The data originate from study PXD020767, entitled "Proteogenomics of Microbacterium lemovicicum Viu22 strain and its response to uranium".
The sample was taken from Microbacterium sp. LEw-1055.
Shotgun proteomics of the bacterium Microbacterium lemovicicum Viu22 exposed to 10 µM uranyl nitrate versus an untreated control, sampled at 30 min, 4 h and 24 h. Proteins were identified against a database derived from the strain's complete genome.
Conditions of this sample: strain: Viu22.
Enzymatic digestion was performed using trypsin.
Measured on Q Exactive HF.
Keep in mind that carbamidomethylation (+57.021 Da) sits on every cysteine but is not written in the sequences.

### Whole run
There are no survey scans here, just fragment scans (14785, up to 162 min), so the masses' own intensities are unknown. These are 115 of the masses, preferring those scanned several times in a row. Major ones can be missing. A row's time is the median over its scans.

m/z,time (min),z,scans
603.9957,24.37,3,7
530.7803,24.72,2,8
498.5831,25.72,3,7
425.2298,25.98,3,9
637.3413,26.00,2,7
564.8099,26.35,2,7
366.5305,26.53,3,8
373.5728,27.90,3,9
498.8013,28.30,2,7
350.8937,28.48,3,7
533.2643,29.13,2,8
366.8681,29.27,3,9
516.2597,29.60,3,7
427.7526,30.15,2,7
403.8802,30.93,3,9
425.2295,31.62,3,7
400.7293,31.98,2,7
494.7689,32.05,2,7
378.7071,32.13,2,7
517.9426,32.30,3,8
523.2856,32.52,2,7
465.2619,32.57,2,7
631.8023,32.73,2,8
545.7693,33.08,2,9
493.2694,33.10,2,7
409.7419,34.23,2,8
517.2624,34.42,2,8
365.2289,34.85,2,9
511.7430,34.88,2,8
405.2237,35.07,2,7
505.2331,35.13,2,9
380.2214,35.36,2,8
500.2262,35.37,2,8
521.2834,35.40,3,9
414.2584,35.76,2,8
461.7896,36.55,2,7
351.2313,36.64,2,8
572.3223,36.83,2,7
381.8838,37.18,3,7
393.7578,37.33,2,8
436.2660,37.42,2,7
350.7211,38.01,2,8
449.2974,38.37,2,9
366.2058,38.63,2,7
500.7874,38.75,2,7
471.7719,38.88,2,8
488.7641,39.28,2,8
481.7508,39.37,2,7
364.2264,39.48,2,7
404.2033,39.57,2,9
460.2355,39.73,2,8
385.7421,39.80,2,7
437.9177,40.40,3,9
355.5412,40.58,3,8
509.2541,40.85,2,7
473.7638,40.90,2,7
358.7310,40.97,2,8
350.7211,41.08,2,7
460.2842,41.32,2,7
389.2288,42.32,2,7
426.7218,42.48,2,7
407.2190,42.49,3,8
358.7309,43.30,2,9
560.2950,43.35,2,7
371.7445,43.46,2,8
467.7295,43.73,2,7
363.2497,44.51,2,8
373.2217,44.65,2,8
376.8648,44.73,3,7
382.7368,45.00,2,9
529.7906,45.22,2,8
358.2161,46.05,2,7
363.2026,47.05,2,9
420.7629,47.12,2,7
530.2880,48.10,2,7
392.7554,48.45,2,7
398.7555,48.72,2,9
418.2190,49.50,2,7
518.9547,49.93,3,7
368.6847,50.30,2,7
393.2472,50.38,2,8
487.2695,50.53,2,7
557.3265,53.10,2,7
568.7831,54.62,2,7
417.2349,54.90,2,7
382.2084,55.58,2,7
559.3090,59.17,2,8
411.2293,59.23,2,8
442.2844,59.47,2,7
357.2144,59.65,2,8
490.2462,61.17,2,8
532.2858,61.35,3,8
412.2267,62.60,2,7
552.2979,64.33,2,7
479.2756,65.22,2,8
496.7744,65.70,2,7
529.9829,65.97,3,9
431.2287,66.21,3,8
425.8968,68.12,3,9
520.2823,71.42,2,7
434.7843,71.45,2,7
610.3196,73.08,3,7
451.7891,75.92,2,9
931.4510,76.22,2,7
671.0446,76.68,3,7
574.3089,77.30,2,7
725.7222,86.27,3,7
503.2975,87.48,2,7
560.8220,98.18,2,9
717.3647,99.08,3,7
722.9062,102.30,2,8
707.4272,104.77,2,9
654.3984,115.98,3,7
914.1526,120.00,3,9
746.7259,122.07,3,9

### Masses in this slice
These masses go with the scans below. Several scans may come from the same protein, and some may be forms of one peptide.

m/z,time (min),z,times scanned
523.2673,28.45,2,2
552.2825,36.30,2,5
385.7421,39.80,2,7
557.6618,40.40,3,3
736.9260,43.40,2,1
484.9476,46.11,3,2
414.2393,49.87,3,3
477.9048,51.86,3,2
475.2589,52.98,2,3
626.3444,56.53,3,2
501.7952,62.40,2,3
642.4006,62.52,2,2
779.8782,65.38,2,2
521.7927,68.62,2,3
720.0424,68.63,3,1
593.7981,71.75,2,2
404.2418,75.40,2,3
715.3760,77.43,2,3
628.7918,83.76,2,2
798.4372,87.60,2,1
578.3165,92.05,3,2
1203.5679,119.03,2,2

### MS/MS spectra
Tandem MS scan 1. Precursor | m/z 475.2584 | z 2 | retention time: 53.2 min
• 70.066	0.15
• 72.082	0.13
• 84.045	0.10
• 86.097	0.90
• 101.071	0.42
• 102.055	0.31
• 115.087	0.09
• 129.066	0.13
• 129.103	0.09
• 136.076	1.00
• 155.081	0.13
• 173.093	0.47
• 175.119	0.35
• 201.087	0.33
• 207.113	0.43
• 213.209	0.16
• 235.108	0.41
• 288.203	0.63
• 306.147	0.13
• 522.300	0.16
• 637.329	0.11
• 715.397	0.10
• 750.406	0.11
Fragment annotation: {"imm(L/I)": 86.10, "imm(Y)": 136.08, "y1": 175.12, "a2": 207.11, "b2": 235.11, "y2": 288.20, "b3": 306.15}
Interpretation: AYAALGDIR
Confidence in the match: 0.95

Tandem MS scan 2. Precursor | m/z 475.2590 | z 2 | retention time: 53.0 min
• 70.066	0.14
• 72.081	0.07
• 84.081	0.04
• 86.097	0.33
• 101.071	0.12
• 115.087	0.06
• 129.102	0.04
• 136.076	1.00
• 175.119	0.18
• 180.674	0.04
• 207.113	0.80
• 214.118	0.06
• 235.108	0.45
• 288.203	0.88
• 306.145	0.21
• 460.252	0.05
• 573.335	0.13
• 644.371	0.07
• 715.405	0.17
The same precursor as scan 1 and at about the same time. The peaks in common include that scan's b2, b3, y1 and y2.
Fragment annotation: {"imm(L/I)": 86.10, "imm(Y)": 136.08, "y1": 175.12, "a2": 207.11, "b2": 235.11, "y2": 288.20, "b3": 306.15, "y4": 460.25, "y5": 573.34, "y6": 644.37, "y7": 715.41}
Interpretation: AYAALGDIR
Confidence in the match: 0.99

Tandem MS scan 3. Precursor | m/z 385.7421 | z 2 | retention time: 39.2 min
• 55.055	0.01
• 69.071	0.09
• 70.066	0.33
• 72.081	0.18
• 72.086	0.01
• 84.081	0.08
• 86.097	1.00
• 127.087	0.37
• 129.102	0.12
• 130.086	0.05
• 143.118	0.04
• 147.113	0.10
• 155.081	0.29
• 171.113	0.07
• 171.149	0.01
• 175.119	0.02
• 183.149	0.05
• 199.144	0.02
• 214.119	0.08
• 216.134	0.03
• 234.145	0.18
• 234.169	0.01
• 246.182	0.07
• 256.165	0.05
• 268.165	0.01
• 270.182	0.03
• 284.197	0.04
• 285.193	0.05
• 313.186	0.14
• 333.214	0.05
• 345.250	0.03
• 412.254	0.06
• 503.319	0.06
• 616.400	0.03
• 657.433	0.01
Fragment annotation: {"imm(P)": 70.07, "imm(V)": 72.08, "imm(K-NH3)": 84.08, "imm(L/I)": 86.10, "a2": 127.09, "y1-H2O": 129.10, "y1-NH3": 130.09, "internal IG-CO": 143.12, "y1": 147.11, "b2": 155.08, "internal IG": 171.11, "y2-H2O": 216.13, "y2": 234.15, "b3": 268.17, "internal GLV": 270.18, "internal IGL": 284.20, "y3": 333.21, "y5": 503.32, "y6": 616.40}
Interpretation: GPIGLVSK
Confidence in the match: 0.99

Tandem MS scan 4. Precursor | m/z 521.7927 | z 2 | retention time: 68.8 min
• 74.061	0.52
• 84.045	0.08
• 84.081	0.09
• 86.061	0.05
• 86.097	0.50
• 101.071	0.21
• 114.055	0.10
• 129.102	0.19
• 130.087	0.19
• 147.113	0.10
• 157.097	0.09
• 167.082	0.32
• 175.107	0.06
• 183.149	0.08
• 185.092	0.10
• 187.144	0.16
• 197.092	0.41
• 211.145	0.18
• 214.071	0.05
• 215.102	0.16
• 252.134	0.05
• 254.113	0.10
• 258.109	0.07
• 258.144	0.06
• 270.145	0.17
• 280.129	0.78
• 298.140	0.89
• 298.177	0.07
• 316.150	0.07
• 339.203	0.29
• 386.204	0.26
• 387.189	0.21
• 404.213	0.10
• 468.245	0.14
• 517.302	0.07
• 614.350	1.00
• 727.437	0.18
Fragment annotation: {"imm(T)": 74.06, "imm(E-H2O)": 84.05, "imm(K-NH3)": 84.08, "a1": 86.06, "imm(L/I)": 86.10, "imm(Q)": 101.07, "b1": 114.06, "y1-H2O": 129.10, "y1-NH3": 130.09, "y1": 147.11, "internal LP-CO": 183.15, "b2-H2O": 197.09, "internal LP": 211.15, "b2": 215.10, "internal QE": 258.11, "y2-H2O": 258.14, "b3-H2O": 298.14, "b3": 316.15, "internal PLQ": 339.20, "y3-H2O": 386.20, "y3-NH3": 387.19, "y3": 404.21, "internal PLQE": 468.25, "y4": 517.30, "y5": 614.35, "y6": 727.44}
Interpretation: [+42.0106]-ATTLPLQEK
Confidence in the match: 0.99

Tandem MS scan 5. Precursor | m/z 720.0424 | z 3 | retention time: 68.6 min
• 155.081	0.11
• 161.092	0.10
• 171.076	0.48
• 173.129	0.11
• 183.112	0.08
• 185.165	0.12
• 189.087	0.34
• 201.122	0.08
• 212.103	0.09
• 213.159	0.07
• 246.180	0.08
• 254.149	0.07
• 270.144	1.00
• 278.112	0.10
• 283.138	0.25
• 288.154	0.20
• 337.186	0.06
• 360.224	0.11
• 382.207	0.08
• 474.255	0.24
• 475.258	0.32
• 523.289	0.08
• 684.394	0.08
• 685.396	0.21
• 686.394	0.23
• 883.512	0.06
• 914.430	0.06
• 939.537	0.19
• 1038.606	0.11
Fragment annotation: {"a2": 161.09, "b2-H2O": 171.08, "internal TV-CO": 173.13, "internal TV-H2O": 183.11, "internal VI-CO": 185.17, "b2": 189.09, "internal TV": 201.12, "internal VI": 213.16, "y2": 246.18, "b3-H2O": 270.14, "internal YN": 278.11, "b3": 288.15, "y3": 360.22, "y4": 523.29}
Interpretation: STVILDEDGRVEHALYNVK
Confidence in the match: 0.90

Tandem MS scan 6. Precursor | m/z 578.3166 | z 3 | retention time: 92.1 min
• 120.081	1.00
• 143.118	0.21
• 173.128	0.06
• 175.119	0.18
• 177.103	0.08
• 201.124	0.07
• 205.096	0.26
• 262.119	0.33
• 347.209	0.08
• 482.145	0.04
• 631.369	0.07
Fragment annotation: {"imm(F)": 120.08, "internal SL-CO": 173.13, "y1": 175.12, "a2": 177.10, "internal SL": 201.12, "b2": 205.10, "b3": 262.12, "y6": 631.37}
Interpretation: FGGIVSLALEDAASARR
Confidence in the match: 0.90

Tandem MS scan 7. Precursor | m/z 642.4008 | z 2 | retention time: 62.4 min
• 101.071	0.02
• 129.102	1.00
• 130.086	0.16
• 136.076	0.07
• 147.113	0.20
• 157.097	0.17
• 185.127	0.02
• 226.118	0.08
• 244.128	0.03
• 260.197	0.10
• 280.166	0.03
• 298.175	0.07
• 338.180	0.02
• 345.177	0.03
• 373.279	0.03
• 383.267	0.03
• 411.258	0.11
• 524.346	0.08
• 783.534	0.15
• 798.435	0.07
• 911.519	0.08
Fragment annotation: {"a2": 129.10, "y1-NH3": 130.09, "y1": 147.11, "b2": 157.10, "internal DK": 244.13, "y2": 260.20, "internal PSL-H2O": 280.17, "internal PSL": 298.18, "internal TDK": 345.18, "y3": 373.28, "y7-H2O++": 383.27, "internal PSLI": 411.26, "internal PSLII": 524.35, "y7": 783.53, "b8": 798.44, "b9": 911.52}
Interpretation: GVTDKPSLIILK
Confidence in the match: 0.99

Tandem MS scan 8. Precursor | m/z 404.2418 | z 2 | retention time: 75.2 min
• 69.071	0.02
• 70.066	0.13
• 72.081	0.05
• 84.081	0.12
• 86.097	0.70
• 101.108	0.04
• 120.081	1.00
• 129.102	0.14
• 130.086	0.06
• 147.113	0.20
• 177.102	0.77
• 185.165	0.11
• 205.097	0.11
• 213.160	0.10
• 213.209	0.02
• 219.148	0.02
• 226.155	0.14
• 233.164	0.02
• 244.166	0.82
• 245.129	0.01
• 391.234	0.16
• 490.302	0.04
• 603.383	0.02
Fragment annotation: {"imm(P)": 70.07, "imm(V)": 72.08, "imm(K-NH3)": 84.08, "imm(L/I)": 86.10, "imm(K)": 101.11, "imm(F)": 120.08, "y1-H2O": 129.10, "y1-NH3": 130.09, "y1": 147.11, "a2": 177.10, "internal IV-CO": 185.17, "b2": 205.10, "internal IV": 213.16, "y2-H2O": 226.16, "y2": 244.17, "internal FP": 245.13, "y3": 391.23, "y4": 490.30, "y5": 603.38}
Interpretation: GFIVFPK
Confidence in the match: 0.99

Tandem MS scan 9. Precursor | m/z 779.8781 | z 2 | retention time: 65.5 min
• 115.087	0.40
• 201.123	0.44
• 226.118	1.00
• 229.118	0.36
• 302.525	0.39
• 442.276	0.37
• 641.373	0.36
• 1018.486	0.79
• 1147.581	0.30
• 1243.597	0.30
Fragment annotation: {"a2": 201.12, "internal PQ": 226.12, "b2": 229.12, "y4": 442.28, "y6": 641.37, "y9": 1018.49, "y11": 1243.60}
Interpretation: DLSPQFDDAQPAVR
Confidence in the match: 0.90

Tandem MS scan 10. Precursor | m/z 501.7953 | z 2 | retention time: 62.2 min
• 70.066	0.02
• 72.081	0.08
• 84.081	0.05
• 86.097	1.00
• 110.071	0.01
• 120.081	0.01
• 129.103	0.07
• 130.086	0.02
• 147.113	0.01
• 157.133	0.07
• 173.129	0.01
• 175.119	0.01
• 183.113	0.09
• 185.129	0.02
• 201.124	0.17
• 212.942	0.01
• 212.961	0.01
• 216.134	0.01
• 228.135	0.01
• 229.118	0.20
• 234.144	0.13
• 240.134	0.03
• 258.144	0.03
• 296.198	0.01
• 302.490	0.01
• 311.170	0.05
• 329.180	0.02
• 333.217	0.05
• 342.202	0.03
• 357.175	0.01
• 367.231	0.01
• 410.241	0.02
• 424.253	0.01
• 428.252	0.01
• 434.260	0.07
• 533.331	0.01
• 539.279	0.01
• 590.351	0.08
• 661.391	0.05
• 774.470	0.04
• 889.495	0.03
Fragment annotation: {"imm(V)": 72.08, "imm(K-NH3)": 84.08, "imm(L/I)": 86.10, "y1-H2O": 129.10, "y1-NH3": 130.09, "y1": 147.11, "internal LA-CO": 157.13, "internal LA": 185.13, "a2": 201.12, "y2-H2O": 216.13, "internal AGV": 228.14, "b2": 229.12, "y2": 234.14, "internal GVT-H2O": 240.13, "internal GVT": 258.14, "internal AGVT": 329.18, "y3": 333.22, "b3": 342.20, "internal DLAG": 357.18, "y4": 434.26, "y5": 533.33, "y6": 590.35, "y7": 661.39, "y8": 774.47, "y9": 889.50}
Interpretation: IDLAGVTVSK
Confidence in the match: 0.99

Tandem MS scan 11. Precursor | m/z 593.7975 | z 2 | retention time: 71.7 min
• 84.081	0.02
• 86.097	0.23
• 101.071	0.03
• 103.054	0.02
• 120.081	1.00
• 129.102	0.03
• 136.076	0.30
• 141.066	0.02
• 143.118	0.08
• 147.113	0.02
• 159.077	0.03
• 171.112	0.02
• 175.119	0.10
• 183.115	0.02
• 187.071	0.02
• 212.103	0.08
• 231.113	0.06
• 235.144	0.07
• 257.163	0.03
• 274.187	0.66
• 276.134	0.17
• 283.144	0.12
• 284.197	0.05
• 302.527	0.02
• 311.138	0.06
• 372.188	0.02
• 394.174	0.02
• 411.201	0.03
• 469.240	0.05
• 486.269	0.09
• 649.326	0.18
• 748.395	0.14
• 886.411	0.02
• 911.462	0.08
Fragment annotation: {"a2": 101.07, "imm(F)": 120.08, "imm(Y)": 136.08, "y1": 175.12, "y2-NH3": 257.16, "y2": 274.19, "b3": 276.13, "internal FY-CO": 283.14, "internal FY": 311.14, "y3-NH3": 372.19, "y4-NH3": 469.24, "y4": 486.27, "y5": 649.33, "y6": 748.40, "y7": 911.46}
Interpretation: GAFYVYPDVR
Confidence in the match: 0.99

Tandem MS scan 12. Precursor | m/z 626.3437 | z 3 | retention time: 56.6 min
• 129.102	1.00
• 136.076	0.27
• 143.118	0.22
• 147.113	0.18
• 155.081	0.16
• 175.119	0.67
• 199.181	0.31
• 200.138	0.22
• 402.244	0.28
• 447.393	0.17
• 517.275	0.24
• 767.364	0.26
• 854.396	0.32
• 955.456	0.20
Fragment annotation: {"imm(Y)": 136.08, "internal GP": 155.08, "y1": 175.12, "b2": 200.14, "y3": 402.24, "y4": 517.28, "y6": 767.36, "y7": 854.40}
Interpretation: AKIVATLGPATSSYDQVR
Confidence in the match: 0.90

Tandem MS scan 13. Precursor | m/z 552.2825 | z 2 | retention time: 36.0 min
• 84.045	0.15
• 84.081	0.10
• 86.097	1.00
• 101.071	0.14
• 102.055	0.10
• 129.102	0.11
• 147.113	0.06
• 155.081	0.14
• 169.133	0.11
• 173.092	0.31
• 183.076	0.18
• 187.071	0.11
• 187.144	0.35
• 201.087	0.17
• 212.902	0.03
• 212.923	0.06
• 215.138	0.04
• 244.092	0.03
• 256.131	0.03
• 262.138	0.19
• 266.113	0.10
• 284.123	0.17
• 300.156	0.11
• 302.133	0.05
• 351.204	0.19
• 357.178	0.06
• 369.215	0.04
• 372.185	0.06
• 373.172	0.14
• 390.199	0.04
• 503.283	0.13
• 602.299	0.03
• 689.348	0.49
Fragment annotation: {"imm(E-H2O)": 84.05, "imm(K-NH3)": 84.08, "imm(L/I)": 86.10, "imm(Q)": 101.07, "a1": 102.06, "y1-H2O": 129.10, "y1": 147.11, "a2": 173.09, "b2-H2O": 183.08, "internal GE": 187.07, "internal TI-CO": 187.14, "b2": 201.09, "internal TI": 215.14, "internal QD": 244.09, "y2": 262.14, "b3-H2O": 284.12, "internal IGE": 300.16, "b3": 302.13, "internal IQD": 357.18, "y3-H2O": 372.19, "y3-NH3": 373.17, "y3": 390.20, "y4": 503.28, "y6": 689.35}
Interpretation: EATIGEIQDK
Confidence in the match: 0.99

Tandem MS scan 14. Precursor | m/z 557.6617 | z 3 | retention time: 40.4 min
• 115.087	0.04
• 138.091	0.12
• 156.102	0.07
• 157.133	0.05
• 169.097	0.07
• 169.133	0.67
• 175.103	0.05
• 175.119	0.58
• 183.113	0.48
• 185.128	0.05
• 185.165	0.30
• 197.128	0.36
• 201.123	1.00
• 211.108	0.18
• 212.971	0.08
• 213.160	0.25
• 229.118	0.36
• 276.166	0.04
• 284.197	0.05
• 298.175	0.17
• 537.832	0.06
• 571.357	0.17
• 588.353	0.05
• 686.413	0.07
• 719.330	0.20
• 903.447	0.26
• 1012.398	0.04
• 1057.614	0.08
Fragment annotation: {"internal AP": 169.10, "internal PV-CO": 169.13, "y1": 175.12, "internal PV": 197.13, "a2": 201.12, "b2-H2O": 211.11, "b2": 229.12, "internal PVT": 298.18, "y9++": 537.83, "y5": 571.36, "y10++": 588.35, "y12++": 686.41, "y9-NH3": 1057.61}
Interpretation: EVAPVTPLHRPTVVR
Confidence in the match: 0.90

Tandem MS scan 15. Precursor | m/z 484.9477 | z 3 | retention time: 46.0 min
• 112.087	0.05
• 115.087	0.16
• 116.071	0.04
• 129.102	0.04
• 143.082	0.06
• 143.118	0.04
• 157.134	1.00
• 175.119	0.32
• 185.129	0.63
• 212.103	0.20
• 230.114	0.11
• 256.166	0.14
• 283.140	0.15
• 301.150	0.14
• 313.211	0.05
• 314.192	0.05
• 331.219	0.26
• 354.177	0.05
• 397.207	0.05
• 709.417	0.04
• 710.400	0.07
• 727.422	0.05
Fragment annotation: {"imm(R-NH3)": 112.09, "internal AA-CO": 115.09, "internal AA": 143.08, "a2": 157.13, "y1": 175.12, "b2": 185.13, "internal AGT-H2O": 212.10, "internal AGT": 230.11, "b3": 256.17, "internal AAGT": 301.15, "y2-H2O": 313.21, "y2-NH3": 314.19, "y2": 331.22, "internal PLAD": 397.21, "y6-H2O": 709.42, "y6-NH3": 710.40, "y6": 727.42}
Interpretation: ALAAGTAVAPLADRR
Confidence in the match: 0.90

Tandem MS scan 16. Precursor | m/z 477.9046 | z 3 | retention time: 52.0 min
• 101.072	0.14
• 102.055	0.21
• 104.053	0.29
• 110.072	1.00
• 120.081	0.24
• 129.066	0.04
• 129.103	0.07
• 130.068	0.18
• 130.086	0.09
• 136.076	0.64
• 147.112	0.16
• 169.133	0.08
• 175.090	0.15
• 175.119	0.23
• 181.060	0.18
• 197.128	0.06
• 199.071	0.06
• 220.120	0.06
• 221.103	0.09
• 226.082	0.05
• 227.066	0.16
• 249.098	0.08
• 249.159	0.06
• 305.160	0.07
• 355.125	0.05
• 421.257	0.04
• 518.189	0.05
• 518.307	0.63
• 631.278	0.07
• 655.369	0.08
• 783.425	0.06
Fragment annotation: {"a1": 101.07, "imm(E)": 102.06, "imm(H)": 110.07, "imm(F)": 120.08, "imm(Y)": 136.08, "internal PV-CO": 169.13, "y1": 175.12, "internal PV": 197.13, "b2-H2O": 226.08, "b2-NH3": 227.07, "y2-NH3": 305.16, "b3-H2O": 355.13, "y3": 421.26, "b4-H2O": 518.19, "y4": 518.31, "b5-H2O": 631.28, "y5": 655.37, "y6": 783.43}
Interpretation: QDEYLQHPVFR
Confidence in the match: 0.99

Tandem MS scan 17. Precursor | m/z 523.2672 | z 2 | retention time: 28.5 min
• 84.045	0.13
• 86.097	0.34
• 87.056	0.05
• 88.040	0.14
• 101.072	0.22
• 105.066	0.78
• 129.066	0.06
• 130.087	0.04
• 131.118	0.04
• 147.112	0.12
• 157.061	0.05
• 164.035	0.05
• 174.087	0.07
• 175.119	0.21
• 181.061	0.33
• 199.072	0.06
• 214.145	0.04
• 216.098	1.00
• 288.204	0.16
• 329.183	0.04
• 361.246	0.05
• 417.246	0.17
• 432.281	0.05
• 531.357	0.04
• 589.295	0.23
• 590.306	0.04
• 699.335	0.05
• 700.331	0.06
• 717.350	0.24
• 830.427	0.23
Fragment annotation: {"imm(E-H2O)": 84.05, "imm(L/I)": 86.10, "imm(D)": 88.04, "imm(Q)": 101.07, "y1": 175.12, "b2-NH3": 199.07, "b2": 216.10, "y2": 288.20, "b3": 329.18, "y3": 417.25, "y5": 589.30, "y6-NH3": 700.33, "y6": 717.35}
Interpretation: SQIQGDELR
Confidence in the match: 0.99

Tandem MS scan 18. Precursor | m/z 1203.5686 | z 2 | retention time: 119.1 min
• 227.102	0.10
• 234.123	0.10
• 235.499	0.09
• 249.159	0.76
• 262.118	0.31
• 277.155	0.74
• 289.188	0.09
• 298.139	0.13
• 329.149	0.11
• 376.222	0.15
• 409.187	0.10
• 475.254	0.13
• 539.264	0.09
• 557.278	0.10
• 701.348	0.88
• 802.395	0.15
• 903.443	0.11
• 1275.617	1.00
Fragment annotation: {"internal PE": 227.10, "internal FN-CO": 234.12, "a2": 249.16, "internal FN": 262.12, "b2": 277.16, "y3": 289.19, "internal PEA": 298.14, "b3": 376.22, "internal FNF": 409.19, "y5": 475.25, "y7": 701.35, "y8": 802.40, "y9": 903.44, "y13": 1275.62}
Interpretation: YIVFNFDTMPFGATTPEADAAK
Confidence in the match: 0.90

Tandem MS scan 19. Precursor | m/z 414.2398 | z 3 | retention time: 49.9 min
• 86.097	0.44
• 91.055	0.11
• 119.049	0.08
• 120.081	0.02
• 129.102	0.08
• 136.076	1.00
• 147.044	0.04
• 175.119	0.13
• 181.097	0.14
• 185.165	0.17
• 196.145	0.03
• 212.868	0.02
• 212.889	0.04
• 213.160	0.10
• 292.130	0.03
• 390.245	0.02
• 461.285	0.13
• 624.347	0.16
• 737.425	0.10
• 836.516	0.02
Fragment annotation: {"imm(L/I)": 86.10, "imm(Y)": 136.08, "y1": 175.12, "internal LV-CO": 185.17, "internal LV": 213.16, "b2": 292.13, "y3": 390.25, "y4": 461.29, "y5": 624.35, "y6": 737.43}
Interpretation: YQLVIYASKR
Confidence in the match: 0.99

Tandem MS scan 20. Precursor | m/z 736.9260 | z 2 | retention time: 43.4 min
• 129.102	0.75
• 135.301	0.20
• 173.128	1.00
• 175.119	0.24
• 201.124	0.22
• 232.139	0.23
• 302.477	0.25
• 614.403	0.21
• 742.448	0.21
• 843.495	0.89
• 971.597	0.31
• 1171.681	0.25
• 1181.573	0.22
Fragment annotation: {"a2": 173.13, "y1": 175.12, "b2": 201.12, "y2": 232.14, "y6": 614.40, "y7": 742.45, "y8": 843.50, "y9": 971.60, "y11": 1171.68}
Interpretation: SLTAEKTQALVVGR
Confidence in the match: 0.99

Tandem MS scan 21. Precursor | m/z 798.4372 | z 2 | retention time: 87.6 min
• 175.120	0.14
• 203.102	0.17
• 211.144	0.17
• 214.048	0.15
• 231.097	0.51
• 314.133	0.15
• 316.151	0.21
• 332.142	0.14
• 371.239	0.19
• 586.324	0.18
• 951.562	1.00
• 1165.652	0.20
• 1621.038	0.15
Fragment annotation: {"y1": 175.12, "a2": 203.10, "internal PI": 211.14, "b2": 231.10, "b3-H2O": 314.13, "internal TVD": 316.15, "b3": 332.14, "y3": 371.24, "y9": 951.56, "y11": 1165.65}
Interpretation: TETVDVPIIAADVPR
Confidence in the match: 0.90

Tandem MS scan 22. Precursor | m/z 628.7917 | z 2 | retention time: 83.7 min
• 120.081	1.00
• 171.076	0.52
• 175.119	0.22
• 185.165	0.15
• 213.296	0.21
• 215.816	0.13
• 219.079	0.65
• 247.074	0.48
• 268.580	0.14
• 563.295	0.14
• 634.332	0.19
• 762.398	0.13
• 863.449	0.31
Fragment annotation: {"imm(F)": 120.08, "y1": 175.12, "a2": 219.08, "b2": 247.07, "y5": 563.30, "y6": 634.33, "y7": 762.40}
Interpretation: DMFTQASGIMR
Confidence in the match: 0.99

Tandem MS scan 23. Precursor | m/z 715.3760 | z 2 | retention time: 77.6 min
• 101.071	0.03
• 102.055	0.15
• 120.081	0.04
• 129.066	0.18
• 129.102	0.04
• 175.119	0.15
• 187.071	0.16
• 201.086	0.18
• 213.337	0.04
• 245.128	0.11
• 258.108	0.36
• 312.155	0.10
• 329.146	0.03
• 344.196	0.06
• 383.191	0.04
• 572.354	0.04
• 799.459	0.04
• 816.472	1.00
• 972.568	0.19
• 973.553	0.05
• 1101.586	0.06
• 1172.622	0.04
Fragment annotation: {"a2": 101.07, "imm(E)": 102.06, "imm(F)": 120.08, "b2": 129.07, "y1": 175.12, "internal GE": 187.07, "internal EA": 201.09, "internal PF": 245.13, "b3": 258.11, "b4": 329.15, "internal VPF": 344.20, "internal EGVP": 383.19, "y5": 572.35, "y7": 816.47, "y9": 972.57}
Interpretation: AGEAEGVPFVLNAR
Confidence in the match: 0.99

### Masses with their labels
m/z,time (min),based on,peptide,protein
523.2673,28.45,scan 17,SQIQGDELR,YajQ family cyclic di-GMP-binding protein (A0ACD4B4C5)
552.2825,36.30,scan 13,EATIGEIQDK,-
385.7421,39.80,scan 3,GPIGLVSK,sucD
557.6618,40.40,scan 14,EVAPVTPLHRPTVVR,-
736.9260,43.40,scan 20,SLTAEKTQALVVGR,-
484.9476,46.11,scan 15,ALAAGTAVAPLADRR,-
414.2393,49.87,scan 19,YQLVIYASKR,rpoZ
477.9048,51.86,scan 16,QDEYLQHPVFR,-
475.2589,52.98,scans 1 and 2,AYAALGDIR,-
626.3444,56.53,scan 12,AKIVATLGPATSSYDQVR,-
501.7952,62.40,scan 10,IDLAGVTVSK,-
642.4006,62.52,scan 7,GVTDKPSLIILK,-
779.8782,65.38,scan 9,DLSPQFDDAQPAVR,-
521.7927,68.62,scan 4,[+42.0106]-ATTLPLQEK,Cytochrome c oxidase subunit 1 (A0A147F189)
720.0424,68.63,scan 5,STVILDEDGRVEHALYNVK,-
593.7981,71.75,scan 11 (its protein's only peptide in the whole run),GAFYVYPDVR,Aminotransferase (A0A147F9L7) (rests on one peptide)
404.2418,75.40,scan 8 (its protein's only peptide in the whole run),GFIVFPK,"2,5-diketo-D-gluconic acid reductase (A0A147EYE1) (rests on one peptide)"
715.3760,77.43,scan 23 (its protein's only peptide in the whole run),AGEAEGVPFVLNAR,Carboxyvinyl-carboxyphosphonate phosphorylmutase (A0A4Y3QL05) (rests on one peptide)
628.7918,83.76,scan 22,DMFTQASGIMR,-
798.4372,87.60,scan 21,TETVDVPIIAADVPR,-
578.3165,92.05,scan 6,FGGIVSLALEDAASARR,-
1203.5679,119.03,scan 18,YIVFNFDTMPFGATTPEADAAK,-